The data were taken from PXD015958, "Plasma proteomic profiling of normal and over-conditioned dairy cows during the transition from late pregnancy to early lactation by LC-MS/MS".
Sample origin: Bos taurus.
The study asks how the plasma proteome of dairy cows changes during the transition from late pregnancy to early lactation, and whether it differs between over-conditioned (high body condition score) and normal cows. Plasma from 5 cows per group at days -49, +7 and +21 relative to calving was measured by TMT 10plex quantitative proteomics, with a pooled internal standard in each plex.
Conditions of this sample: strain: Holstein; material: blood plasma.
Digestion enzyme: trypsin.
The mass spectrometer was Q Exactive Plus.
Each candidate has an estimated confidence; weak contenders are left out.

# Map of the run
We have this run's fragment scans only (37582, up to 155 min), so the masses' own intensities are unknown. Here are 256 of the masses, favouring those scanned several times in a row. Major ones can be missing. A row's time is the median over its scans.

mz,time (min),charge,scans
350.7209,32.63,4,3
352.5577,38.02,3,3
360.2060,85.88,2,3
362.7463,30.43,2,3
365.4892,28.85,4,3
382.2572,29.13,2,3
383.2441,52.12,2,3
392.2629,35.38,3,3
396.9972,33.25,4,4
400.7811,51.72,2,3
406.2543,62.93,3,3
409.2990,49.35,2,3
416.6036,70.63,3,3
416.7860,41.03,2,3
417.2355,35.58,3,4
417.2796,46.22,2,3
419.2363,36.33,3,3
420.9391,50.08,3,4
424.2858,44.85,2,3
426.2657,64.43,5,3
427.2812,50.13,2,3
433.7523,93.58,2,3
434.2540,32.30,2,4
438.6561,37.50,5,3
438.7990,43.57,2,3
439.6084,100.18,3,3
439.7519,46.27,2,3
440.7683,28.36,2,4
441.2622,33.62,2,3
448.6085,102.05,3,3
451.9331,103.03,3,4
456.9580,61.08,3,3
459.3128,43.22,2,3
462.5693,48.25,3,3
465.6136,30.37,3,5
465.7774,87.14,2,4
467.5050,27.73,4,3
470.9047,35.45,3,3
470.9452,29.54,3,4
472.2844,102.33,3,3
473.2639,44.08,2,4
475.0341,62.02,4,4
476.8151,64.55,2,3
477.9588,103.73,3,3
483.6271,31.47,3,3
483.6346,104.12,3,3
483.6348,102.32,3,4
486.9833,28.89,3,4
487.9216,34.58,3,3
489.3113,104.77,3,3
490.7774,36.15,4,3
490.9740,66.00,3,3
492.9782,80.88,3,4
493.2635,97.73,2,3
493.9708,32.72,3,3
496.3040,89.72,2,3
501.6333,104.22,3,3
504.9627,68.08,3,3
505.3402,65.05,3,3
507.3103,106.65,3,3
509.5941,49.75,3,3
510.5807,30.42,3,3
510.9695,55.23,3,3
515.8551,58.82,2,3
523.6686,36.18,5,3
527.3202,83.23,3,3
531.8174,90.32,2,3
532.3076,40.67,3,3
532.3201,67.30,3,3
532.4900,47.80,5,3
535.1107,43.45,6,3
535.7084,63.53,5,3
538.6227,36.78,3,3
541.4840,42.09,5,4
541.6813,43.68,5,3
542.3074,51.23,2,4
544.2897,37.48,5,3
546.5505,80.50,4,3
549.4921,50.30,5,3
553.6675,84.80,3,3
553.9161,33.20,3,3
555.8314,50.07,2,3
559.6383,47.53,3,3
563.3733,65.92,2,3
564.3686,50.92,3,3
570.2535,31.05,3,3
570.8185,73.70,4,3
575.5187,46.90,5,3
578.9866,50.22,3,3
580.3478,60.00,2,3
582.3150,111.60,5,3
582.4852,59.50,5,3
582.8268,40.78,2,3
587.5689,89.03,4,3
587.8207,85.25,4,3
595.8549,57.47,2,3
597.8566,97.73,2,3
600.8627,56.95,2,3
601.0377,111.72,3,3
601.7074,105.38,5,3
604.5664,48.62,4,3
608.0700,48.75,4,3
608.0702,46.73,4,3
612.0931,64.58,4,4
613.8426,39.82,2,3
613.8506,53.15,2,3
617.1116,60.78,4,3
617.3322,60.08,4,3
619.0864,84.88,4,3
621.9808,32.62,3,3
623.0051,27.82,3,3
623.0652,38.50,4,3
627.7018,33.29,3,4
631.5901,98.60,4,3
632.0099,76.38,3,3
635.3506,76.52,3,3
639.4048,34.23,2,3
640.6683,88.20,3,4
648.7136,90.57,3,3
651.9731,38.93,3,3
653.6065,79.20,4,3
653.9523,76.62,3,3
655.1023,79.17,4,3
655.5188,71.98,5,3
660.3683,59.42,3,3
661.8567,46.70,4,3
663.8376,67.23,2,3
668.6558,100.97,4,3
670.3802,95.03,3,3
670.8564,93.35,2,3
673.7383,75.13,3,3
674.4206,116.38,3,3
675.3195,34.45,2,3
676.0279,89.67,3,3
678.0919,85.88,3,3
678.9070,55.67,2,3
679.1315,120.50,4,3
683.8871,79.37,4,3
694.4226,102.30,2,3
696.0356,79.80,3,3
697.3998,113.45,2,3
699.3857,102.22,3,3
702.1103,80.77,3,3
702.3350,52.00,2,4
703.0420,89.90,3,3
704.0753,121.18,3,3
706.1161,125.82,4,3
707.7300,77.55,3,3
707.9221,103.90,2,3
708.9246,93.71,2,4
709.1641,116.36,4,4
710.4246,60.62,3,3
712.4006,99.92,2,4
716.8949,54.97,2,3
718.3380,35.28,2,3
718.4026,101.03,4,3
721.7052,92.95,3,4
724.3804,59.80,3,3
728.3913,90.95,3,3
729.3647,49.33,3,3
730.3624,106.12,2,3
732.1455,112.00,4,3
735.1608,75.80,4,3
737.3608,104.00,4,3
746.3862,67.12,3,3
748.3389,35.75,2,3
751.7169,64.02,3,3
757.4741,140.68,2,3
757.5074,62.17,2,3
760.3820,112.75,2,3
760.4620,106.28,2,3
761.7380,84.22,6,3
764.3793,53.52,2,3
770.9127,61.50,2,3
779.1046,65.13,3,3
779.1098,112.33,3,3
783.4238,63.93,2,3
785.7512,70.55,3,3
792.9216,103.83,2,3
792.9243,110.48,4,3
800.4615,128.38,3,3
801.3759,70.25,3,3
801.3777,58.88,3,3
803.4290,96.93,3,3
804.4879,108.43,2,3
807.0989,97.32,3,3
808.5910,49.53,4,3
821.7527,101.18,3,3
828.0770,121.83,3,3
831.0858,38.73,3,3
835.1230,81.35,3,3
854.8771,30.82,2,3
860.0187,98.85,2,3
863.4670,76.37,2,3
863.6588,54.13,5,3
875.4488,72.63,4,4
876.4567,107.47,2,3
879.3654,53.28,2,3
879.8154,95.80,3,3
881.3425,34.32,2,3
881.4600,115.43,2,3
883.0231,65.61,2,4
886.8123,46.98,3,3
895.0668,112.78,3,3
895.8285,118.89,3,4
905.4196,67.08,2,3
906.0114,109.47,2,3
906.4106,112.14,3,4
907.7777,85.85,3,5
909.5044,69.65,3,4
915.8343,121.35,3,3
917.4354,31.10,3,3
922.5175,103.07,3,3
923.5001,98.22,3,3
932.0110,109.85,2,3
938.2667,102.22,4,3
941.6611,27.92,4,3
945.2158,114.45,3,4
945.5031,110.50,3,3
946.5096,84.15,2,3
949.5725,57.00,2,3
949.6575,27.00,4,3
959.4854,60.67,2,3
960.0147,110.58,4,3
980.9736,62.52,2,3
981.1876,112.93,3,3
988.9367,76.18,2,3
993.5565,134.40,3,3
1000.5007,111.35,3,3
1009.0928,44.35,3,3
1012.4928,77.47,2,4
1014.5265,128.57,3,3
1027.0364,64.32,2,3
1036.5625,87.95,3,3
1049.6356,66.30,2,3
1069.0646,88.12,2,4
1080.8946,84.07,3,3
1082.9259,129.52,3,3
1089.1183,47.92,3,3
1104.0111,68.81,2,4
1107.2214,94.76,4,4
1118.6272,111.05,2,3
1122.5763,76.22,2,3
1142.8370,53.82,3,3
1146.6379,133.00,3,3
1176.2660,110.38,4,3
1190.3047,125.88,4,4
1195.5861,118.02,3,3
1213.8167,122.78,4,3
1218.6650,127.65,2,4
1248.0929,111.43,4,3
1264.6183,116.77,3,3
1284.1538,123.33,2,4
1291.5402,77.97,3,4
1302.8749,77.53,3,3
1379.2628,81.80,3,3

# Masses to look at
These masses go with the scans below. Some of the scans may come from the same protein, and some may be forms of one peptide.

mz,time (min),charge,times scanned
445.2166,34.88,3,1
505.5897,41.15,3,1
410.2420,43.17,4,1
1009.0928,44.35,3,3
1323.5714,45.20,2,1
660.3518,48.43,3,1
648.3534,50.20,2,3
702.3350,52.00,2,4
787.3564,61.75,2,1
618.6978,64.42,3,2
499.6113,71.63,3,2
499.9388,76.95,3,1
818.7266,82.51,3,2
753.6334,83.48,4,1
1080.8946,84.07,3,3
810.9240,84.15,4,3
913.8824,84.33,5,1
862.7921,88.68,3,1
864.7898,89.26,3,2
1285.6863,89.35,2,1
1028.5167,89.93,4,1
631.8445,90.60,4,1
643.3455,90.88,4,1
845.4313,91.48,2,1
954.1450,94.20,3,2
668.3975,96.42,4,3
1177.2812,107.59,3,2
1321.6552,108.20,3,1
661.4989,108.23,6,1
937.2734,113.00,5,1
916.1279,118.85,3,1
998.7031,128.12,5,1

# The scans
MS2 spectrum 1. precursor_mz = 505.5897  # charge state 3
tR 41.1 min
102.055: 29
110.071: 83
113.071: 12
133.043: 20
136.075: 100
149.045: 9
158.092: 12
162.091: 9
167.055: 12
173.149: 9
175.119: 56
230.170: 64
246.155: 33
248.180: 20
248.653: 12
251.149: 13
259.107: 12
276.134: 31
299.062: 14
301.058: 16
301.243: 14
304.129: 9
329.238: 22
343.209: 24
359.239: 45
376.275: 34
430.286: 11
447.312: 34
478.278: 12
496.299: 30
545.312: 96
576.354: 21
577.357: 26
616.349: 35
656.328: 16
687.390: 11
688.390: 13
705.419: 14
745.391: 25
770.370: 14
Putative IDs:
1. [TMT6plex]-VTDAENC[Carbamidomethyl]HLAR | 99%
Protein: Serotransferrin (TF, Q29443)
Interpreted peaks:
  175.119 y1
  246.155 y2
  359.239 y3
  496.299 y4
  248.653 y4 2+
  656.328 y5
  770.370 y6
  329.238 b1
  430.286 b2
  545.312 b3
  616.349 b4
  745.391 b5
  158.092 y1-NH3
  301.243 a1
  251.149 int HL
  102.055 imm E
  110.071 imm H
  133.043 imm C(cam)
  230.170 whole tag

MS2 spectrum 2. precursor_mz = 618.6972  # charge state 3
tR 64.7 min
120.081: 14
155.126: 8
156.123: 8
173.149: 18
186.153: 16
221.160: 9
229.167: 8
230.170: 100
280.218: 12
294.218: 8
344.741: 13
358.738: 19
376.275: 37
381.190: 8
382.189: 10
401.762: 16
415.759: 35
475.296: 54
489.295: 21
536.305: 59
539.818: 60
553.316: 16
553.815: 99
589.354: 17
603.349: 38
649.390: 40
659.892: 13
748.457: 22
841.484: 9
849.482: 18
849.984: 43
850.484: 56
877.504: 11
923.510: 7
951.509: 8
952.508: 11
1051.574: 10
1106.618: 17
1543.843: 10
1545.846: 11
Putative IDs:
1. [TMT6plex]-K[TMT6plex]ENFEVLC[Carbamidomethyl]K[TMT6plex] | 99%
Protein: Serotransferrin (TF, Q29443)
Interpreted peaks:
  376.275 y1
  536.305 y2
  649.390 y3
  748.457 y4
  877.504 y5
  294.218 b1 2+
  358.738 b2 2+
  415.759 b3 2+
  489.295 b4 2+
  1106.618 b5
  553.815 b5 2+
  603.349 b6 2+
  659.892 b7 2+
  120.081 imm F
  230.170 whole tag

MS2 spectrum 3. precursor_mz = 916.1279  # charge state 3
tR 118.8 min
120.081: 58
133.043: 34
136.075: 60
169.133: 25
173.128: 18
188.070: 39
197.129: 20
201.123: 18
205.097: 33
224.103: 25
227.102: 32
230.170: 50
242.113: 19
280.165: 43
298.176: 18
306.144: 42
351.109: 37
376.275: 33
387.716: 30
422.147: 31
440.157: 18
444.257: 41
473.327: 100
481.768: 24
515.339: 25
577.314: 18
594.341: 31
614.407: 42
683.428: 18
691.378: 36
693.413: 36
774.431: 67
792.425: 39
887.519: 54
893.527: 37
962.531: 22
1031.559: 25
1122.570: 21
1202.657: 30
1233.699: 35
Putative IDs:
1. [TMT6plex]-SSSTVTLGC[Carbamidomethyl]LVSSYM[Oxidation]PEPVTVTW | 65%
2. [TMT6plex]-SSSTVTLGC[Carbamidomethyl]LVSSYMPEP[Oxidation]VTVTW | 10%
3. [TMT6plex]-SSSTVTLGC[Carbamidomethyl]LVSSYMP[Oxidation]EPVTVTW | 10%
The fragments leave the site open.
Protein: Ig-like domain-containing protein (A0A3Q1M3L6)
Interpreted peaks (top candidate):
  205.097 y1
  306.144 y2
  691.378 b5
  792.425 b6
  962.531 b8
  1122.570 b9
  280.165 int PVT-H2O
  298.176 int PVT
  133.043 imm C(cam)
  136.075 imm Y
  230.170 whole tag

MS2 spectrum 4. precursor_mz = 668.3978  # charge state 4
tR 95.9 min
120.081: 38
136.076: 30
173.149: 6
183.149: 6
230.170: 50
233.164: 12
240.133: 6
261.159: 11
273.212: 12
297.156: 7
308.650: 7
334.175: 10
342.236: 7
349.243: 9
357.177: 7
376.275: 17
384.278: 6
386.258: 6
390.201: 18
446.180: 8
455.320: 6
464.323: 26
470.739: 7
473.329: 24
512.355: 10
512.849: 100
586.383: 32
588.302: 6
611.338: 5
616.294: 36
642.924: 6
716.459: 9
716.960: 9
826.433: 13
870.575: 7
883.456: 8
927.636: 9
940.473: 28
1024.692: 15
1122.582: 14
Putative IDs:
1. [TMT6plex]-C[Carbamidomethyl]PEPLGGLSVFIFPPK[TMT6plex]PK[TMT6plex] | 99%
Protein: a variant or close relative of Ig-like domain-containing protein (A0A3Q1M3L6)
Interpreted peaks:
  376.275 y1
  473.329 y2
  927.636 y4
  464.323 y4 2+
  1024.692 y5
  512.849 y5 2+
  342.236 y5 3+
  586.383 y6 2+
  642.924 y7 2+
  716.459 y8 2+
  390.201 b1
  616.294 b3
  826.433 b5
  883.456 b6
  940.473 b7
  455.320 y2-H2O
  1122.582 b9-H2O
  588.302 a3
  233.164 int FI-CO
  261.159 int FI
  334.175 int SVF
  120.081 imm F
  230.170 whole tag
  716.960 y8 2+ 13C

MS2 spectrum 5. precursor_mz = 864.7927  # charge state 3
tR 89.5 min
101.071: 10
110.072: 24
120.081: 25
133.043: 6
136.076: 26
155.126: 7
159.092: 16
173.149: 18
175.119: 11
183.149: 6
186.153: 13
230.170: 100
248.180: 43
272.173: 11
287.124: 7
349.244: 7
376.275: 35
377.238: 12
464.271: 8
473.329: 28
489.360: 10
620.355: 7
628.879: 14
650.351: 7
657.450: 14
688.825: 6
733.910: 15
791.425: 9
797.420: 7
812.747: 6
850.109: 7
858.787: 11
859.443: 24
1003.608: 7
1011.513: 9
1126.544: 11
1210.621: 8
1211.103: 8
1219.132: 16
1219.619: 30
Putative IDs:
1. [TMT6plex]-FSWFVDDVEVNTATTK[TMT6plex]PR with a sodium ion in place of a proton (+21.982 Da) (unlocalised) | 90%
Protein: Ig-like domain-containing protein (A0A3Q1M3L6)
Interpreted peaks:
  175.119 y1
  272.173 y2
  1003.608 y7
  733.910 y11 2+
  791.425 y12 2+
  377.238 b1
  464.271 b2
  650.351 b3
  797.420 b4
  1011.513 b6
  1126.544 b7
  349.244 a1
  858.787 p-H2O 3+
  120.081 imm F
  159.092 imm W
  230.170 whole tag

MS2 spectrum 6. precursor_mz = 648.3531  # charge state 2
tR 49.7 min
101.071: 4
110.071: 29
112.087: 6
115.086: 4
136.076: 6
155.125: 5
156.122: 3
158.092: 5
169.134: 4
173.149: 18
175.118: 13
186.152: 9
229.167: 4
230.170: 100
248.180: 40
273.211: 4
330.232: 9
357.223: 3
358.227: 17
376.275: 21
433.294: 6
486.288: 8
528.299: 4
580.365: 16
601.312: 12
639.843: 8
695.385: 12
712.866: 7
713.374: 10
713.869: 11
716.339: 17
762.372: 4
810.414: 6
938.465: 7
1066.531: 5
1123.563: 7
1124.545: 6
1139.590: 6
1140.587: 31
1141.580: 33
Putative IDs:
1. [TMT6plex]-QQDDFGK[TMT6plex] | 99%
Protein: Serotransferrin (TF, Q29443)
Interpreted peaks:
  376.275 y1
  433.294 y2
  580.365 y3
  695.385 y4
  810.414 y5
  938.465 y6
  358.227 b1
  486.288 b2
  601.312 b3
  716.339 b4
  330.232 a1
  639.843 p-NH3 2+
  101.071 imm Q
  230.170 whole tag

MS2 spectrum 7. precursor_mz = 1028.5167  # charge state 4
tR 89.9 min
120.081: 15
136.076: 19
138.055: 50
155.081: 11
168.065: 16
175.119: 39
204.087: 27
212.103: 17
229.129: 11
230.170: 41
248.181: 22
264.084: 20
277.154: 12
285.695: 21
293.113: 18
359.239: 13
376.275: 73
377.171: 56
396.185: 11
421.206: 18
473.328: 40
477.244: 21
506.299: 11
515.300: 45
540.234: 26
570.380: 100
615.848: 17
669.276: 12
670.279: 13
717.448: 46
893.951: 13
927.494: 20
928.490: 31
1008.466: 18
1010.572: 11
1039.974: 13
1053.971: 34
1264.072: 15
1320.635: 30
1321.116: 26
Putative IDs:
1. [TMT6plex]-AVDPTC[Carbamidomethyl]K[TMT6plex]PSPC[Carbamidomethyl]DC[Carbamidomethyl]C[Carbamidomethyl]PPPELPGGPSVFIFPPK[TMT6plex] | 90%
Protein: Ig-like domain-containing protein (A0A3Q1M3L6)
Interpreted peaks:
  376.275 y1
  473.328 y2
  570.380 y3
  285.695 y3 2+
  717.448 y4
  515.300 b3
  615.848 b7 2+
  893.951 b12 2+
  1053.971 b14 2+
  1264.072 b18 2+
  1320.635 b19 2+
  155.081 int PG
  212.103 int PGG
  396.185 int PGGPS
  421.206 int PPPE
  120.081 imm F
  230.170 whole tag

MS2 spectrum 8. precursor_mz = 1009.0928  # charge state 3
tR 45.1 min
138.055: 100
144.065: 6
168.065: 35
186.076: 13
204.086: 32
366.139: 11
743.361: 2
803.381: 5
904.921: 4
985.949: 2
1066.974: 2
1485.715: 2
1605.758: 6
Putative IDs: no peptide assigned

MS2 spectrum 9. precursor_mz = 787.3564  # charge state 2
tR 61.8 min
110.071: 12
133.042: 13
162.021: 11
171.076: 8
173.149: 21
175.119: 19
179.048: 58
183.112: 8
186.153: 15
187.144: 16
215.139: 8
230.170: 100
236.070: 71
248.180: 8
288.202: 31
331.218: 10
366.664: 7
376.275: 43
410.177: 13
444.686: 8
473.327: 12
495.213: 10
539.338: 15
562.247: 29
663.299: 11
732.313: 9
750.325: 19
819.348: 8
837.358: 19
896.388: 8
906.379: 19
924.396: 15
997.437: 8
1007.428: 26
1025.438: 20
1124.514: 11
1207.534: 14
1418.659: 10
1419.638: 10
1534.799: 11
Putative IDs:
1. [TMT6plex]-C[Carbamidomethyl]GDTSSSTVTLGC[Carbamidomethyl] | 99%
Protein: a variant or close relative of Ig-like domain-containing protein (A0A3Q1M3L6)
Interpreted peaks:
  179.048 y1
  236.070 y2
  562.247 b3
  663.299 b4
  750.325 b5
  837.358 b6
  924.396 b7
  1025.438 b8
  1124.514 b9
  732.313 b5-H2O
  819.348 b6-H2O
  906.379 b7-H2O
  1007.428 b8-H2O
  1207.534 b10-H2O
  187.144 int TL-CO
  215.139 int TL
  133.042 imm C(cam)
  230.170 whole tag

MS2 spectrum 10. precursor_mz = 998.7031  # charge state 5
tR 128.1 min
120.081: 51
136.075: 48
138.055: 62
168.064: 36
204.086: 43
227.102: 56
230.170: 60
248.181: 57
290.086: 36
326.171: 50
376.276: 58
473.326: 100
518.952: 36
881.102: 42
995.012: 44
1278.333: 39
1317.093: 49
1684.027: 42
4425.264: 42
Putative IDs: unidentified

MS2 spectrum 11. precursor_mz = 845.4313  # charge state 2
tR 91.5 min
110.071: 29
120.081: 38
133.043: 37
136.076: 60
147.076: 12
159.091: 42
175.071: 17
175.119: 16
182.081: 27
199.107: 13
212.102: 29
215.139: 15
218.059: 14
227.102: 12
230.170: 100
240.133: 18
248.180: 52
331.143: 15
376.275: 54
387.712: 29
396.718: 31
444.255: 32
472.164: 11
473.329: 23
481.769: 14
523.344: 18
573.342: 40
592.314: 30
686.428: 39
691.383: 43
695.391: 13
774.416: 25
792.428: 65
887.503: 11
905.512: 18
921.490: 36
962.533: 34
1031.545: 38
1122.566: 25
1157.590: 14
Putative IDs:
1. [TMT6plex]-SSSTVTLGC[Carbamidomethyl]LVSSY | 99%
Protein: Ig-like domain-containing protein (A0A3Q1M3L6)
Interpreted peaks:
  182.081 y1
  592.314 b4
  691.383 b5
  792.428 b6
  905.512 b7
  962.533 b8
  1122.566 b9
  774.416 b6-H2O
  887.503 b7-H2O
  331.143 int LGC[Carbamidomethyl]
  133.043 imm C(cam)
  136.076 imm Y
  230.170 whole tag

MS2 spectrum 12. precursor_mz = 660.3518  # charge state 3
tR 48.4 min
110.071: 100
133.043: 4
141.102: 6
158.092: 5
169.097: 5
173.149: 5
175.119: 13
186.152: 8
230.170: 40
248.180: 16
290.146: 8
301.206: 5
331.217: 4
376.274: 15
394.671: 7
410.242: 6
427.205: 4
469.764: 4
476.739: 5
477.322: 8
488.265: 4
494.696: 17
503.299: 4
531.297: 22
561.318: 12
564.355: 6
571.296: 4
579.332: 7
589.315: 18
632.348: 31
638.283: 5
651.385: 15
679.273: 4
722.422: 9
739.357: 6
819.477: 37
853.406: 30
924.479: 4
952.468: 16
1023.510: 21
Putative IDs:
1. [TMT6plex]-TFTC[Carbamidomethyl]NVAHPASSTK[TMT6plex] | 99%
Protein: Ig-like domain-containing protein (A0A3Q1M3L6)
Interpreted peaks:
  376.274 y1
  477.322 y2
  564.355 y3
  651.385 y4
  722.422 y5
  819.477 y6
  410.242 y6 2+
  331.217 b1
  579.332 b3
  739.357 b4
  853.406 b5
  952.468 b6
  1023.510 b7
  469.764 y7-H2O 2+
  561.318 b3-H2O
  924.479 a6
  141.102 int PA-CO
  169.097 int PA
  110.071 imm H
  133.043 imm C(cam)
  230.170 whole tag

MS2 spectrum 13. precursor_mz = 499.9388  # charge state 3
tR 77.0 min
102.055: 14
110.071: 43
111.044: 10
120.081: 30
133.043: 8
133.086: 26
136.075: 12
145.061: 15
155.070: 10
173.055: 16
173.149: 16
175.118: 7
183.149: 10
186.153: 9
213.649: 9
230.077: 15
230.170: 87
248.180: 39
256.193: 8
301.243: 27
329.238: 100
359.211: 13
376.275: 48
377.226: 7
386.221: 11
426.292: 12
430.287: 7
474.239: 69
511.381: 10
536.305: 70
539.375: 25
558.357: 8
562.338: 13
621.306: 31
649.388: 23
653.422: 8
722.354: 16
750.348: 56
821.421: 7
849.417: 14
Against scan 2, the neutral mass is about 356.28 Da lighter. Shared peaks include scan 2's y1, y2 and y3. Moved by the same mass: that scan's b5 to 750.348 (b4 here).
Putative IDs:
1. [TMT6plex]-EN[Deamidated]FEVLC[Carbamidomethyl]K[TMT6plex] | 99%
Protein: Serotransferrin (TF, Q29443)
Interpreted peaks:
  376.275 y1
  536.305 y2
  649.388 y3
  359.211 b1
  474.239 b2
  621.306 b3
  750.348 b4
  849.417 b5
  722.354 a4
  821.421 a5
  102.055 imm E
  120.081 imm F
  133.043 imm C(cam)
  230.170 whole tag

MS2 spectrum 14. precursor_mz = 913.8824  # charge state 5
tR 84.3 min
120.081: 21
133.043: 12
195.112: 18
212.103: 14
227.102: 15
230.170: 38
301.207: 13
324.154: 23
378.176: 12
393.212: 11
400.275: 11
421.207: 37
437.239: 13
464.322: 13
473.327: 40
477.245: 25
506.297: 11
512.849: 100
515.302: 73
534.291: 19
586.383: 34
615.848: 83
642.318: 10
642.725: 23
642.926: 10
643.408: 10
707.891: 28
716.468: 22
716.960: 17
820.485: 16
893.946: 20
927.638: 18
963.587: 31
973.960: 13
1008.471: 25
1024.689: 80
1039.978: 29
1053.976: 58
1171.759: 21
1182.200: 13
Against scan 7, the neutral mass is about 454.34 Da heavier. Shared peaks include that scan's b3, b7 2+, b12 2+, b14 2+ and y2.
Putative IDs:
1. [TMT6plex]-AVDPTC[Carbamidomethyl]K[TMT6plex]PSPC[Carbamidomethyl]DC[Carbamidomethyl]C[Carbamidomethyl]PPPELPGGPSVFIFPPK[TMT6plex]PK[TMT6plex] | 90%
Protein: Ig-like domain-containing protein (A0A3Q1M3L6)
Interpreted peaks:
  473.327 y2
  927.638 y4
  464.322 y4 2+
  1024.689 y5
  512.849 y5 2+
  1171.759 y6
  586.383 y6 2+
  642.926 y7 2+
  963.587 y14 2+
  642.725 y14 3+
  820.485 y19 3+
  301.207 b1
  400.275 b2
  515.302 b3
  615.848 b7 2+
  707.891 b9 2+
  893.946 b12 2+
  973.960 b13 2+
  1053.976 b14 2+
  195.112 int PP
  212.103 int PGG
  227.102 int PE
  324.154 int PPE
  421.207 int PPPE
  437.239 int PPEL
  534.291 int PPPEL
  120.081 imm F
  133.043 imm C(cam)
  230.170 whole tag

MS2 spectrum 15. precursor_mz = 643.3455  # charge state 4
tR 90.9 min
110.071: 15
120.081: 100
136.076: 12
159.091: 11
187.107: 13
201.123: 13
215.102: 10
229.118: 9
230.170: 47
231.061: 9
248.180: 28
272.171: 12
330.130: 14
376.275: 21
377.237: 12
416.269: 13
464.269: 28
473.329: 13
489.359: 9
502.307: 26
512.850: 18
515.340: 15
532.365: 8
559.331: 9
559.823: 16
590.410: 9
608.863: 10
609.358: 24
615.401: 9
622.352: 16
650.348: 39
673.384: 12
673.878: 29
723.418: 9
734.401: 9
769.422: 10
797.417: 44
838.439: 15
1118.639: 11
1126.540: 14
Relative to scan 5, this peptide measures about 22.00 Da lighter. Recurring here: that scan's b1, b2, b3, b4, b7 and y2.
Putative IDs:
1. [TMT6plex]-FSWFVDDVEVNTATTK[TMT6plex]PR | 99%
Protein: Ig-like domain-containing protein (A0A3Q1M3L6)
Interpreted peaks:
  272.171 y2
  416.269 y5 2+
  502.307 y7 2+
  559.331 y8 2+
  608.863 y9 2+
  673.384 y10 2+
  377.237 b1
  464.269 b2
  650.348 b3
  797.417 b4
  1126.540 b7
  622.352 a3
  769.422 a4
  187.107 int VD-CO
  201.123 int VE-CO
  215.102 int VD
  229.118 int VE
  231.061 int DD
  330.130 int VDD
  120.081 imm F
  159.091 imm W
  230.170 whole tag

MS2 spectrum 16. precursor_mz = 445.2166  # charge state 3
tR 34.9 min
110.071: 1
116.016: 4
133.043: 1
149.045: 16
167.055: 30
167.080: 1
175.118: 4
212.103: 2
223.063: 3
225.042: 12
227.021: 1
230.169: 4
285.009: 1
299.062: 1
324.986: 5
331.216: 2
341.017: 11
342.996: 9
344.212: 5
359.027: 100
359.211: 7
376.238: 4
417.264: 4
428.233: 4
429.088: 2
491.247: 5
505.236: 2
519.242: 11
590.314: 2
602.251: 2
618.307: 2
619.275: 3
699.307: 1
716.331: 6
Putative IDs:
1. [TMT6plex]-EC[Carbamidomethyl]VPNSNER | 99%
Protein: Serotransferrin (TF, Q29443)
Interpreted peaks:
  175.118 y1
  505.236 y4
  619.275 y5
  716.331 y6
  359.211 b1
  519.242 b2
  618.307 b3
  602.251 y5-NH3
  699.307 y6-NH3
  331.216 a1
  491.247 a2
  590.314 a3
  133.043 imm C(cam)
  230.169 whole tag

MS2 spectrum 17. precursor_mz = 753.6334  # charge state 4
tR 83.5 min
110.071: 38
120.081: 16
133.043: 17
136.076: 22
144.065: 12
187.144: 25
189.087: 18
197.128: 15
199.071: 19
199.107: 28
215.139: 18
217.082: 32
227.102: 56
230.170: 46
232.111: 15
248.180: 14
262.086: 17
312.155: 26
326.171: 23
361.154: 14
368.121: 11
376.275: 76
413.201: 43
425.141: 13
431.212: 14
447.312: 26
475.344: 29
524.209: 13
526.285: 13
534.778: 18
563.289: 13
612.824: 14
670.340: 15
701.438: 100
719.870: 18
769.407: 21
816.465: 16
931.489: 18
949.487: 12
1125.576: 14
Putative IDs:
1. DTLTISGTPEVTC[Carbamidomethyl]VVVDVGHDDPEVK[TMT6plex] | 99%
Protein: Ig-like domain-containing protein (A0A3Q1M3L6)
Interpreted peaks:
  376.275 y1
  475.344 y2
  701.438 y4
  816.465 y5
  931.489 y6
  534.778 y7 2+
  1125.576 y8
  563.289 y8 2+
  612.824 y9 2+
  670.340 y10 2+
  719.870 y11 2+
  769.407 y12 2+
  949.487 y15 2+
  217.082 b2
  431.212 b4
  199.071 b2-H2O
  312.155 b3-H2O
  413.201 b4-H2O
  526.285 b5-H2O
  189.087 a2
  187.144 int TL-CO
  197.128 int TL-H2O
  199.107 int TP
  215.139 int TL
  227.102 int PE
  262.086 int TC[Carbamidomethyl]
  326.171 int PEV
  361.154 int VTC[Carbamidomethyl]
  368.121 int HDD
  425.141 int GHDD
  110.071 imm H
  133.043 imm C(cam)
  230.170 whole tag

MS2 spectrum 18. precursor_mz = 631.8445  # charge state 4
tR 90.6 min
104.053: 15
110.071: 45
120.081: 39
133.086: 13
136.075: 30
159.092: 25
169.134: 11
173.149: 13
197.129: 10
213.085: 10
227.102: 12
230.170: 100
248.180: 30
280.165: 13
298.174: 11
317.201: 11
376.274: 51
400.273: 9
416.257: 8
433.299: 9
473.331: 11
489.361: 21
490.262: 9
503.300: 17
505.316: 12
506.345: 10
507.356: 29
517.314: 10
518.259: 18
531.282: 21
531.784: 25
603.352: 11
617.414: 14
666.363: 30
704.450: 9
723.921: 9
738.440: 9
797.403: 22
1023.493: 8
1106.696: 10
Putative IDs:
1. [TMT6plex]-VSSYMPEPVTVTWNSGALK[TMT6plex] | 90%
Protein: Ig-like domain-containing protein (A0A3Q1M3L6)
Interpreted peaks:
  376.274 y1
  489.361 y2
  617.414 y4
  704.450 y5
  503.300 b3
  666.363 b4
  797.403 b5
  1023.493 b7
  280.165 int PVT-H2O
  298.174 int PVT
  104.053 imm M
  136.075 imm Y
  159.092 imm W
  230.170 whole tag

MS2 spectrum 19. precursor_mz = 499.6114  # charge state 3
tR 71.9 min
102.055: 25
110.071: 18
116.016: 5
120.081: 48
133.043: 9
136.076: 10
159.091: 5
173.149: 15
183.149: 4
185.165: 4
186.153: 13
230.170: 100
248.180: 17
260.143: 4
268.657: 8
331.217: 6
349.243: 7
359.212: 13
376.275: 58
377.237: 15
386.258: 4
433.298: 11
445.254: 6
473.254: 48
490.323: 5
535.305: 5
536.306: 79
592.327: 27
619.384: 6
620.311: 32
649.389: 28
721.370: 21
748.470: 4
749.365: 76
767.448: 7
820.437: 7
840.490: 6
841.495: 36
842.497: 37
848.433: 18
Relative to scan 13, this peptide measures about 0.98 Da lighter. Recurring here: scan 13's b1, y1, y2 and y3. Moved by the same mass: scan 13's b2 to 473.254, b4 to 749.365, b5 to 848.433.
Putative IDs:
1. [TMT6plex]-ENFEVLC[Carbamidomethyl]K[TMT6plex] | 99%
Protein: Serotransferrin (TF, Q29443)
Interpreted peaks:
  376.275 y1
  536.306 y2
  268.657 y2 2+
  649.389 y3
  359.212 b1
  473.254 b2
  749.365 b4
  848.433 b5
  260.143 y2-NH3 2+
  331.217 a1
  592.327 a3
  721.370 a4
  820.437 a5
  102.055 imm E
  120.081 imm F
  133.043 imm C(cam)
  230.170 whole tag

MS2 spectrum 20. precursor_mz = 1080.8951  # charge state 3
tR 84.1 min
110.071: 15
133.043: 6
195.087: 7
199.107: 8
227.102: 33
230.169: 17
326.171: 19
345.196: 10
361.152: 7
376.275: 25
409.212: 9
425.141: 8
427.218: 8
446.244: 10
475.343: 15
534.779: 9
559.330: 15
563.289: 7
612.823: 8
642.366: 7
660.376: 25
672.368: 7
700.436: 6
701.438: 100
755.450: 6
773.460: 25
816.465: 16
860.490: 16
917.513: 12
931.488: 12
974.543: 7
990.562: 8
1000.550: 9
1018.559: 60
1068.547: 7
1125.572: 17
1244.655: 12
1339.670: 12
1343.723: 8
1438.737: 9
Compared with scan 17, the neutral mass is about 229.16 Da heavier. The peaks in common include scan 17's y2, y4, y5, y6, y7 2+, y8, y8 2+ and y9 2+. Moved by the same mass: that scan's b2 to 446.244, b4 to 660.376.
Putative IDs:
1. [TMT6plex]-DTLTISGTPEVTC[Carbamidomethyl]VVVDVGHDDPEVK[TMT6plex] | 99%
Protein: Ig-like domain-containing protein (A0A3Q1M3L6)
Interpreted peaks:
  376.275 y1
  475.343 y2
  701.438 y4
  816.465 y5
  931.488 y6
  1068.547 y7
  534.779 y7 2+
  1125.572 y8
  563.289 y8 2+
  612.823 y9 2+
  1339.670 y10
  1438.737 y11
  345.196 b1
  446.244 b2
  559.330 b3
  660.376 b4
  773.460 b5
  860.490 b6
  917.513 b7
  1018.559 b8
  1244.655 b10
  1343.723 b11
  642.366 b4-H2O
  755.450 b5-H2O
  1000.550 b8-H2O
  990.562 a8
  195.087 int GH
  199.107 int TP
  227.102 int PE
  326.171 int PEV
  361.152 int VTC[Carbamidomethyl]
  425.141 int GHDD
  427.218 int TPEV
  110.071 imm H
  133.043 imm C(cam)
  230.169 whole tag

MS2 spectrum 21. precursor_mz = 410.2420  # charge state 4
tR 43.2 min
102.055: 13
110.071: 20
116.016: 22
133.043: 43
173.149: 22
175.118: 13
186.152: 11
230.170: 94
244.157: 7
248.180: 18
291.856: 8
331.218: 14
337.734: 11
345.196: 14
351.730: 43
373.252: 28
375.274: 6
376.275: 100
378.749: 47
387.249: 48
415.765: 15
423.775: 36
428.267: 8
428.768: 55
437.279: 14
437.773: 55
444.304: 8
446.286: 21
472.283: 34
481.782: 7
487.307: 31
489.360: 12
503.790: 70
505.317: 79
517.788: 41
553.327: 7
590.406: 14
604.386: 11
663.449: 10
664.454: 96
Putative IDs:
1. [TMT6plex]-DK[TMT6plex]ATC[Carbamidomethyl]VEK[TMT6plex] | 99%
Protein: Serotransferrin (TF, Q29443)
Interpreted peaks:
  376.275 y1
  505.317 y2
  604.386 y3
  345.196 b1
  351.730 b2 2+
  387.249 b3 2+
  437.773 b4 2+
  517.788 b5 2+
  487.307 y2-H2O
  244.157 y2-H2O 2+
  428.768 b4-H2O 2+
  102.055 imm E
  133.043 imm C(cam)
  230.170 whole tag

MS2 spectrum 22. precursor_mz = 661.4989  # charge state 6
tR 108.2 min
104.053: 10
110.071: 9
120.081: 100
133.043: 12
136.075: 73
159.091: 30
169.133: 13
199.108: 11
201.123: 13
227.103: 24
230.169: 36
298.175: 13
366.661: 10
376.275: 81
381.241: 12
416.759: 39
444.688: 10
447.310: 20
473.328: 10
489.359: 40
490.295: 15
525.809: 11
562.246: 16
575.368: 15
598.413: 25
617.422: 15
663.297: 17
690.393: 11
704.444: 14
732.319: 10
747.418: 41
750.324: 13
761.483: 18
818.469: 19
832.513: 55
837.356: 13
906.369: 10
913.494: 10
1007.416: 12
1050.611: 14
Putative IDs:
1. [TMT6plex]-C[Carbamidomethyl]GDTSSSTVTLGC[Carbamidomethyl]LVSSYMPEPVTVTWNSGALK[TMT6plex] picked at isotope +1 | 80%
2. [TMT6plex]-C[Carbamidomethyl]GDTSSSTVTLGC[Carbamidomethyl]LVSSYMPEPVTVTWN[Deamidated]SGALK[TMT6plex] | 5%
Deamidation and a 13C precursor both add about 1 Da.
Protein: a variant or close relative of Ig-like domain-containing protein (A0A3Q1M3L6)
Interpreted peaks (top candidate):
  376.275 y1
  489.359 y2
  617.422 y4
  704.444 y5
  562.246 b3
  663.297 b4
  750.324 b5
  837.356 b6
  732.319 b5-H2O
  906.369 b7-H2O
  1007.416 b8-H2O
  298.175 int PVT
  104.053 imm M
  133.043 imm C(cam)
  136.075 imm Y
  159.091 imm W
  230.169 whole tag

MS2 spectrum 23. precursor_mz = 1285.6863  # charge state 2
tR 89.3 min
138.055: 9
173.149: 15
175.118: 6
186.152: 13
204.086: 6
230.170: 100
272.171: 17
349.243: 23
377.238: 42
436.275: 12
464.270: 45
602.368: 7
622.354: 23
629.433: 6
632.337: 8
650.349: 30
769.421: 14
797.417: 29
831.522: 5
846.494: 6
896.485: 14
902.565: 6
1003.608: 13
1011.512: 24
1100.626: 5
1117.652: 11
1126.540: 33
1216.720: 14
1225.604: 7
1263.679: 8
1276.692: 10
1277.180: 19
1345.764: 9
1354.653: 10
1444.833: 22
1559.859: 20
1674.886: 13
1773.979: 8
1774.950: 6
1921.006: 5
The same neutral mass as scan 15, in a different charge state, but 2 min earlier. The peaks in common include that scan's b1, b2, b3, b4, b7 and y2.
Putative IDs:
1. [TMT6plex]-FSWFVDDVEVNTATTK[TMT6plex]PR | 99%
Protein: Ig-like domain-containing protein (A0A3Q1M3L6)
Interpreted peaks:
  175.118 y1
  272.171 y2
  629.433 y3
  831.522 y5
  902.565 y6
  1003.608 y7
  1117.652 y8
  1216.720 y9
  1345.764 y10
  1444.833 y11
  1559.859 y12
  1674.886 y13
  1921.006 y15
  377.238 b1
  464.270 b2
  650.349 b3
  797.417 b4
  896.485 b5
  1011.512 b6
  1126.540 b7
  1225.604 b8
  1354.653 b9
  1100.626 y8-NH3
  632.337 b3-H2O
  349.243 a1
  436.275 a2
  622.354 a3
  769.421 a4
  1277.180 p-NH3 2+
  230.170 whole tag

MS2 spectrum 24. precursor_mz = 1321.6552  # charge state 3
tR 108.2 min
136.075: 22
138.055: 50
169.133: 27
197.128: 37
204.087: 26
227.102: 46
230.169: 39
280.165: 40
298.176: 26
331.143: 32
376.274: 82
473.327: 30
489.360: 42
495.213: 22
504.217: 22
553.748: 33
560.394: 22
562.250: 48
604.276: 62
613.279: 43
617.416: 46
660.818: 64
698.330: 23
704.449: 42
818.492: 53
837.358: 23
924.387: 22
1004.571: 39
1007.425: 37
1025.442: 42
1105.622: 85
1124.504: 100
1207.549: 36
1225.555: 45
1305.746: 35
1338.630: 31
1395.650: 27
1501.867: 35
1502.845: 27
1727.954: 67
Compared with scan 18, the neutral mass is about 1438.59 Da heavier. Recurring here: scan 18's y1, y2, y4 and y5.
Putative IDs:
1. [TMT6plex]-C[Carbamidomethyl]GDTSSSTVTLGC[Carbamidomethyl]LVSSYMPEPVTVTWNSGALK[TMT6plex] | 99%
Protein: a variant or close relative of Ig-like domain-containing protein (A0A3Q1M3L6)
Interpreted peaks:
  376.274 y1
  489.360 y2
  560.394 y3
  617.416 y4
  704.449 y5
  818.492 y6
  1004.571 y7
  1105.622 y8
  1305.746 y10
  1501.867 y12
  1727.954 y14
  562.250 b3
  837.358 b6
  924.387 b7
  1025.442 b8
  1124.504 b9
  1225.555 b10
  1338.630 b11
  1395.650 b12
  1007.425 b8-H2O
  1207.549 b10-H2O
  169.133 int PV-CO
  197.128 int PV
  227.102 int PE
  280.165 int PVT-H2O
  298.176 int PVT
  331.143 int LGC[Carbamidomethyl]
  136.075 imm Y
  230.169 whole tag

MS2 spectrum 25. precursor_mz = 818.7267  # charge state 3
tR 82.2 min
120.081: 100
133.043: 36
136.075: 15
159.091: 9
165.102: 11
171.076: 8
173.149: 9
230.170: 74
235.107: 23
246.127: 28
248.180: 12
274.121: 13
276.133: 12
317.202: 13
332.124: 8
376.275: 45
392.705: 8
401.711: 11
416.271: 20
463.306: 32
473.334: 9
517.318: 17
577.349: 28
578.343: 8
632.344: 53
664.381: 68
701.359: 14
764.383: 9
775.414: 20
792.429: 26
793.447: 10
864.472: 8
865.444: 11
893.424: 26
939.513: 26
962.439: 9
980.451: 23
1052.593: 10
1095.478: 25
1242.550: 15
Putative IDs:
1. [TMT6plex]-SVTDC[Carbamidomethyl]TSN[Deamidated]FC[Carbamidomethyl]LFQSNSK[TMT6plex] | 99%
Protein: Serotransferrin (TF, Q29443)
Interpreted peaks:
  376.275 y1
  463.306 y2
  577.349 y3
  664.381 y4
  939.513 y6
  1052.593 y7
  317.202 b1
  416.271 b2
  517.318 b3
  632.344 b4
  893.424 b6
  980.451 b7
  1095.478 b8
  1242.550 b9
  775.414 y5-NH3
  962.439 b7-H2O
  246.127 int C[Carbamidomethyl]L-CO
  274.121 int C[Carbamidomethyl]L
  276.133 int FQ
  120.081 imm F
  133.043 imm C(cam)
  230.170 whole tag

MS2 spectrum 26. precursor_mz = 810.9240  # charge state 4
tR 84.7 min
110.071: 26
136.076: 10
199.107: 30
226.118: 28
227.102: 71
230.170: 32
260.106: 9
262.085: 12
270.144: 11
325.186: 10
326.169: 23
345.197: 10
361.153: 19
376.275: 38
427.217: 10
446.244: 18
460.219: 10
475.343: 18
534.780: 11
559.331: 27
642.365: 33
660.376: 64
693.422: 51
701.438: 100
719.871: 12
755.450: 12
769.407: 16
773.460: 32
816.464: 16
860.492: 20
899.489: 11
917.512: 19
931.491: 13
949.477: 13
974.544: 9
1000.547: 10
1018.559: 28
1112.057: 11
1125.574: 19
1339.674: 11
The same neutral mass as scan 20, at another charge. Recurring here: that scan's y1, y2, y4, y5, y6, y7 2+, y8 and y10.
Putative IDs:
1. [TMT6plex]-DTLTISGTPEVTC[Carbamidomethyl]VVVDVGHDDPEVK[TMT6plex] | 99%
Protein: Ig-like domain-containing protein (A0A3Q1M3L6)
Interpreted peaks:
  376.275 y1
  475.343 y2
  701.438 y4
  816.464 y5
  931.491 y6
  534.780 y7 2+
  1125.574 y8
  1339.674 y10
  719.871 y11 2+
  769.407 y12 2+
  949.477 y15 2+
  1112.057 y18 2+
  345.197 b1
  446.244 b2
  559.331 b3
  660.376 b4
  773.460 b5
  860.492 b6
  917.512 b7
  1018.559 b8
  642.365 b4-H2O
  755.450 b5-H2O
  1000.547 b8-H2O
  199.107 int TP
  227.102 int PE
  260.106 int C[Carbamidomethyl]V
  262.085 int TC[Carbamidomethyl]
  326.169 int PEV
  361.153 int VTC[Carbamidomethyl]
  427.217 int TPEV
  460.219 int VTC[Carbamidomethyl]V
  110.071 imm H
  230.170 whole tag

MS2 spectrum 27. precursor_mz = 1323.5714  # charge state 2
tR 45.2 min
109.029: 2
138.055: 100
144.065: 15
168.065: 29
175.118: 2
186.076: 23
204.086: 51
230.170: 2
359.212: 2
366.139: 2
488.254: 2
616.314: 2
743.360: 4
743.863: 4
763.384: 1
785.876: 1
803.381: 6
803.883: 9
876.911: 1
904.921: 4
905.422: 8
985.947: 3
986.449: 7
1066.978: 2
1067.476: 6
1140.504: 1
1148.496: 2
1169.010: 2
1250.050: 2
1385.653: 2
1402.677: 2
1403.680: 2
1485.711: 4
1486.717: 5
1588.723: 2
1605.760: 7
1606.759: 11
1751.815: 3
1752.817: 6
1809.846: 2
Putative IDs:
1. [TMT6plex]-EEQFN[Glycan:HexNAc3Hex3Fuc1]STYR picked at isotope +2 | 90%
Protein: Ig-like domain-containing protein (A0A3Q1M3L6)
Interpreted peaks:
  175.118 y1
  359.212 b1
  488.254 b2
  616.314 b3
  763.384 b4
  138.055 ox HexNAc fragment
  144.065 ox HexNAc fragment
  168.065 ox HexNAc-2H2O
  186.076 ox HexNAc-H2O
  204.086 ox HexNAc
  366.139 ox HexHexNAc
  803.381 Y1 2+
  904.921 Y2 2+
  985.947 Y3 2+
  1066.978 Y4 2+
  1402.677 Y0
  1605.760 Y1
  1751.815 Y1+Fuc
  230.170 whole tag
  803.883 Y1 2+ 13C
  905.422 Y2 2+ 13C
  986.449 Y3 2+ 13C
  1067.476 Y4 2+ 13C
  1403.680 Y0 13C
  1606.759 Y1 13C
  1752.817 Y1+Fuc 13C

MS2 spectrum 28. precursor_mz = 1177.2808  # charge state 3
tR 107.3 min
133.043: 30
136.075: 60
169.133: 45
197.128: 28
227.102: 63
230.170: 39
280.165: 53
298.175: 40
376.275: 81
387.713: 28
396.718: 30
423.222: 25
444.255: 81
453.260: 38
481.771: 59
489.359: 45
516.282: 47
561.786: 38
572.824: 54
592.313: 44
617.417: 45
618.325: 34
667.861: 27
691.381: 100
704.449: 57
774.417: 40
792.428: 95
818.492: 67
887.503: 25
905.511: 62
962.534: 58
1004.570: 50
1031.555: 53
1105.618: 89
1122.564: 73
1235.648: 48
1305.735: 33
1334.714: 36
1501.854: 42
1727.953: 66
Relative to scan 24, this peptide measures about 433.12 Da lighter. Recurring here: that scan's y4, y5, y6, y7, y8, y10, y12 and y14. Shifted by that mass: that scan's b8 to 592.313 (b4 here), b9 to 691.381 (b5 here), b10 to 792.428 (b6 here), b11 to 905.511 (b7 here), b12 to 962.534 (b8 here).
Putative IDs:
1. [TMT6plex]-SSSTVTLGC[Carbamidomethyl]LVSSYMPEPVTVTWNSGALK[TMT6plex] | 99%
Protein: Ig-like domain-containing protein (A0A3Q1M3L6)
Interpreted peaks:
  376.275 y1
  489.359 y2
  617.417 y4
  704.449 y5
  818.492 y6
  1004.570 y7
  1105.618 y8
  1305.735 y10
  1501.854 y12
  1727.953 y14
  592.313 b4
  691.381 b5
  792.428 b6
  905.511 b7
  962.534 b8
  1122.564 b9
  1235.648 b10
  1334.714 b11
  774.417 b6-H2O
  887.503 b7-H2O
  169.133 int PV-CO
  197.128 int PV
  227.102 int PE
  280.165 int PVT-H2O
  298.175 int PVT
  423.222 int PEPV
  133.043 imm C(cam)
  136.075 imm Y
  230.170 whole tag

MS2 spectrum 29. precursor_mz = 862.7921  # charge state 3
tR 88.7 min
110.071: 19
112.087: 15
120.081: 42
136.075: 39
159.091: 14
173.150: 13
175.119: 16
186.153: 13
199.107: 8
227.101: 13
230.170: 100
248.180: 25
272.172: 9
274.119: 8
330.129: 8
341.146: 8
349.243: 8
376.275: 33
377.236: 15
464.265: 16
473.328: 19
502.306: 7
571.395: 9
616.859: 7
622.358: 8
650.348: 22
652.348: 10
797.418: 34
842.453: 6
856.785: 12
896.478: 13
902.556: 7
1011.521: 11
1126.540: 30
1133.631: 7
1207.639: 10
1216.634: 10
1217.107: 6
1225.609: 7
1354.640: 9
Putative IDs: unassigned

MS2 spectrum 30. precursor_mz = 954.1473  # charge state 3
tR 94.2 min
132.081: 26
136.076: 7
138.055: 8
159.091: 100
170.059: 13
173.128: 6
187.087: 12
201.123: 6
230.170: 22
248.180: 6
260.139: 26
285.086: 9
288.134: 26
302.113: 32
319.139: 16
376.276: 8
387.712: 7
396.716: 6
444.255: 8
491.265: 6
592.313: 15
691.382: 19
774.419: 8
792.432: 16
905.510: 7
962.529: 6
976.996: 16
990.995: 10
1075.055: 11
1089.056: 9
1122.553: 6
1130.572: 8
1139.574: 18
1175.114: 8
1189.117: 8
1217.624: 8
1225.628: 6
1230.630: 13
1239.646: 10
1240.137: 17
Against scan 28, the neutral mass is about 669.40 Da lighter. Recurring here: that scan's b4, b5, b6, b7, b8 and b9.
Putative IDs:
1. [TMT6plex]-SSSTVTLGC[Carbamidomethyl]LVSSYM[Oxidation]PEPVTVTWN | 70%
2. [TMT6plex]-SSSTVTLGC[Carbamidomethyl]LVSSYMP[Oxidation]EPVTVTWN | 10%
3. [TMT6plex]-SSSTVTLGC[Carbamidomethyl]LVSSYMPEP[Oxidation]VTVTWN | 10%
The fragments leave the site open.
Protein: Ig-like domain-containing protein (A0A3Q1M3L6)
Interpreted peaks (top candidate):
  319.139 y2
  491.265 b3
  592.313 b4
  691.382 b5
  792.432 b6
  905.510 b7
  962.529 b8
  1122.553 b9
  302.113 y2-NH3
  774.419 b6-H2O
  1217.624 b10-H2O
  173.128 int TV-CO
  201.123 int TV
  260.139 int TW-CO
  288.134 int TW
  136.076 imm Y
  159.091 imm W
  230.170 whole tag

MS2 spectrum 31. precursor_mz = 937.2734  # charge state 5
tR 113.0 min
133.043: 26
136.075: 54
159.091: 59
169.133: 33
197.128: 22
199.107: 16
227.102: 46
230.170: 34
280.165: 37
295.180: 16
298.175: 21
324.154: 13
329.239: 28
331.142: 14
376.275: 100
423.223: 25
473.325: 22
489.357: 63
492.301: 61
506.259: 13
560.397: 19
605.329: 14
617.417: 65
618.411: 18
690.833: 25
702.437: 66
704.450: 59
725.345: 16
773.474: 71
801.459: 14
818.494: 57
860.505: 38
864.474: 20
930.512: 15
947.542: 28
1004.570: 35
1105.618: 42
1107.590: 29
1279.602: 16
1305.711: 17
Relative to scan 28, this peptide measures about 1152.51 Da heavier. The peaks in common include scan 28's y1, y2, y4, y5, y6, y7 and y8.
Putative IDs:
1. [TMT6plex]-LSSC[Carbamidomethyl]C[Carbamidomethyl]GDK[TMT6plex]SSSTVTLGC[Carbamidomethyl]LVSSYM[Oxidation]PEPVTVTWNSGALK[TMT6plex] | 80%
Protein: Ig-like domain-containing protein (A0A3Q1M3L6), if the peptide is right
Interpreted peaks:
  376.275 y1
  489.357 y2
  560.397 y3
  617.417 y4
  704.450 y5
  818.494 y6
  1004.570 y7
  1105.618 y8
  864.474 y14 2+
  801.459 y6-NH3
  169.133 int PV-CO
  197.128 int PV
  199.107 int PE-CO
  227.102 int PE
  280.165 int PVT-H2O
  298.175 int PVT
  324.154 int PEP
  331.142 int LGC[Carbamidomethyl]
  423.223 int PEPV
  133.043 imm C(cam)
  136.075 imm Y
  159.091 imm W
  230.170 whole tag

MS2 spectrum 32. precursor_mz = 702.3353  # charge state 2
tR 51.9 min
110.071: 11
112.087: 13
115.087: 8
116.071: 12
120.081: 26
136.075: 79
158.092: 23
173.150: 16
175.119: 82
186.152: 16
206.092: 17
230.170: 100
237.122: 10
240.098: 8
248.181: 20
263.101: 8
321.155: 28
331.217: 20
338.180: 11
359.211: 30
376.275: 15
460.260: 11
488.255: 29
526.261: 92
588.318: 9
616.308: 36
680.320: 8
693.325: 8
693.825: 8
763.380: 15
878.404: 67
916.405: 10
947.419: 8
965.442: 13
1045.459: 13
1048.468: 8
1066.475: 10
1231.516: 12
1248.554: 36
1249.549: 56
Putative IDs:
1. [TMT6plex]-EEQFN[Deamidated]STYR | 99%
Protein: Ig-like domain-containing protein (A0A3Q1M3L6)
Interpreted peaks:
  175.119 y1
  338.180 y2
  526.261 y4
  916.405 y7
  1045.459 y8
  359.211 b1
  488.255 b2
  616.308 b3
  763.380 b4
  878.404 b5
  965.442 b6
  1066.475 b7
  158.092 y1-NH3
  321.155 y2-NH3
  947.419 b6-H2O
  1048.468 b7-H2O
  331.217 a1
  460.260 a2
  588.318 a3
  693.325 p-H2O 2+
  693.825 p-NH3 2+
  263.101 int FN[Deamidated]
  112.087 imm R-NH3
  120.081 imm F
  136.075 imm Y
  230.170 whole tag

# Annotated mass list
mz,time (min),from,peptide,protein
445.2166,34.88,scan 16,[TMT6plex]-EC[Carbamidomethyl]VPNSNER,TF
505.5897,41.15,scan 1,[TMT6plex]-VTDAENC[Carbamidomethyl]HLAR,TF
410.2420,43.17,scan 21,[TMT6plex]-DK[TMT6plex]ATC[Carbamidomethyl]VEK[TMT6plex],TF
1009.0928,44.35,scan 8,unknown,-
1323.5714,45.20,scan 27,[TMT6plex]-EEQFN[Glycan:HexNAc3Hex3Fuc1]STYR picked at isotope +2,Ig-like domain-containing protein (A0A3Q1M3L6)
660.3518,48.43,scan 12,[TMT6plex]-TFTC[Carbamidomethyl]NVAHPASSTK[TMT6plex],Ig-like domain-containing protein (A0A3Q1M3L6)
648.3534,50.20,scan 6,[TMT6plex]-QQDDFGK[TMT6plex],TF
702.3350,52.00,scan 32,[TMT6plex]-EEQFN[Deamidated]STYR,Ig-like domain-containing protein (A0A3Q1M3L6)
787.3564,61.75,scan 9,[TMT6plex]-C[Carbamidomethyl]GDTSSSTVTLGC[Carbamidomethyl],a variant or close relative of Ig-like domain-containing protein (A0A3Q1M3L6)
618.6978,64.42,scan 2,[TMT6plex]-K[TMT6plex]ENFEVLC[Carbamidomethyl]K[TMT6plex],TF
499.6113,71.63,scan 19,[TMT6plex]-ENFEVLC[Carbamidomethyl]K[TMT6plex],TF
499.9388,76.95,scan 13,[TMT6plex]-EN[Deamidated]FEVLC[Carbamidomethyl]K[TMT6plex],TF
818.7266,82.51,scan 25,[TMT6plex]-SVTDC[Carbamidomethyl]TSN[Deamidated]FC[Carbamidomethyl]LFQSNSK[TMT6plex],TF
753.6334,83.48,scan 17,DTLTISGTPEVTC[Carbamidomethyl]VVVDVGHDDPEVK[TMT6plex],Ig-like domain-containing protein (A0A3Q1M3L6)
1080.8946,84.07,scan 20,[TMT6plex]-DTLTISGTPEVTC[Carbamidomethyl]VVVDVGHDDPEVK[TMT6plex],Ig-like domain-containing protein (A0A3Q1M3L6)
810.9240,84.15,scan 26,[TMT6plex]-DTLTISGTPEVTC[Carbamidomethyl]VVVDVGHDDPEVK[TMT6plex],Ig-like domain-containing protein (A0A3Q1M3L6)
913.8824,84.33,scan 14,[TMT6plex]-AVDPTC[Carbamidomethyl]K[TMT6plex]PSPC[Carbamidomethyl]DC[Carbamidomethyl]C[Carbamidomethyl]PPPELPGGPSVFIFPPK[TMT6plex]PK[TMT6plex],Ig-like domain-containing protein (A0A3Q1M3L6)
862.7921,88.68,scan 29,unknown,-
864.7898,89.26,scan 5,[TMT6plex]-FSWFVDDVEVNTATTK[TMT6plex]PR with a sodium ion in place of a proton (+21.982 Da) (unlocalised),Ig-like domain-containing protein (A0A3Q1M3L6)
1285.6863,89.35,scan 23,[TMT6plex]-FSWFVDDVEVNTATTK[TMT6plex]PR,Ig-like domain-containing protein (A0A3Q1M3L6)
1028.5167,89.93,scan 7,[TMT6plex]-AVDPTC[Carbamidomethyl]K[TMT6plex]PSPC[Carbamidomethyl]DC[Carbamidomethyl]C[Carbamidomethyl]PPPELPGGPSVFIFPPK[TMT6plex],Ig-like domain-containing protein (A0A3Q1M3L6)
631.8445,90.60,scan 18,[TMT6plex]-VSSYMPEPVTVTWNSGALK[TMT6plex],Ig-like domain-containing protein (A0A3Q1M3L6)
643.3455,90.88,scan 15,[TMT6plex]-FSWFVDDVEVNTATTK[TMT6plex]PR,Ig-like domain-containing protein (A0A3Q1M3L6)
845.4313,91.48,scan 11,[TMT6plex]-SSSTVTLGC[Carbamidomethyl]LVSSY,Ig-like domain-containing protein (A0A3Q1M3L6)
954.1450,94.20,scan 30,[TMT6plex]-SSSTVTLGC[Carbamidomethyl]LVSSYM[Oxidation]PEPVTVTWN (site uncertain),Ig-like domain-containing protein (A0A3Q1M3L6)
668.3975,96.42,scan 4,[TMT6plex]-C[Carbamidomethyl]PEPLGGLSVFIFPPK[TMT6plex]PK[TMT6plex],a variant or close relative of Ig-like domain-containing protein (A0A3Q1M3L6)
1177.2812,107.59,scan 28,[TMT6plex]-SSSTVTLGC[Carbamidomethyl]LVSSYMPEPVTVTWNSGALK[TMT6plex],Ig-like domain-containing protein (A0A3Q1M3L6)
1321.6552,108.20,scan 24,[TMT6plex]-C[Carbamidomethyl]GDTSSSTVTLGC[Carbamidomethyl]LVSSYMPEPVTVTWNSGALK[TMT6plex],a variant or close relative of Ig-like domain-containing protein (A0A3Q1M3L6)
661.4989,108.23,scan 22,[TMT6plex]-C[Carbamidomethyl]GDTSSSTVTLGC[Carbamidomethyl]LVSSYMPEPVTVTWNSGALK[TMT6plex] picked at isotope +1 (uncertain),a variant or close relative of Ig-like domain-containing protein (A0A3Q1M3L6)
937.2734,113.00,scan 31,[TMT6plex]-LSSC[Carbamidomethyl]C[Carbamidomethyl]GDK[TMT6plex]SSSTVTLGC[Carbamidomethyl]LVSSYM[Oxidation]PEPVTVTWNSGALK[TMT6plex] (uncertain),"Ig-like domain-containing protein (A0A3Q1M3L6), if the peptide is right"
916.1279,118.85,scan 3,[TMT6plex]-SSSTVTLGC[Carbamidomethyl]LVSSYM[Oxidation]PEPVTVTW (site uncertain),Ig-like domain-containing protein (A0A3Q1M3L6)
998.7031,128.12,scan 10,unknown,-

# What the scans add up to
- Scans 1, 2, 6, 13, 16, 19, 21 and 25: 7 peptides of Serotransferrin (TF, Q29443). These scans cover residues 531-539, 582-590, 597-607, 618-625 and 630-653 of its 704 residues.
- Scans 3, 4, 5, 7, 9, 11, 12, 14, 15, 17, 18, 20, 22, 23, 24, 26, 27, 28, 30 and 32: 14 peptides of Ig-like domain-containing protein (A0A3Q1M3L6) or of its close relatives. Scan 31 may belong here too.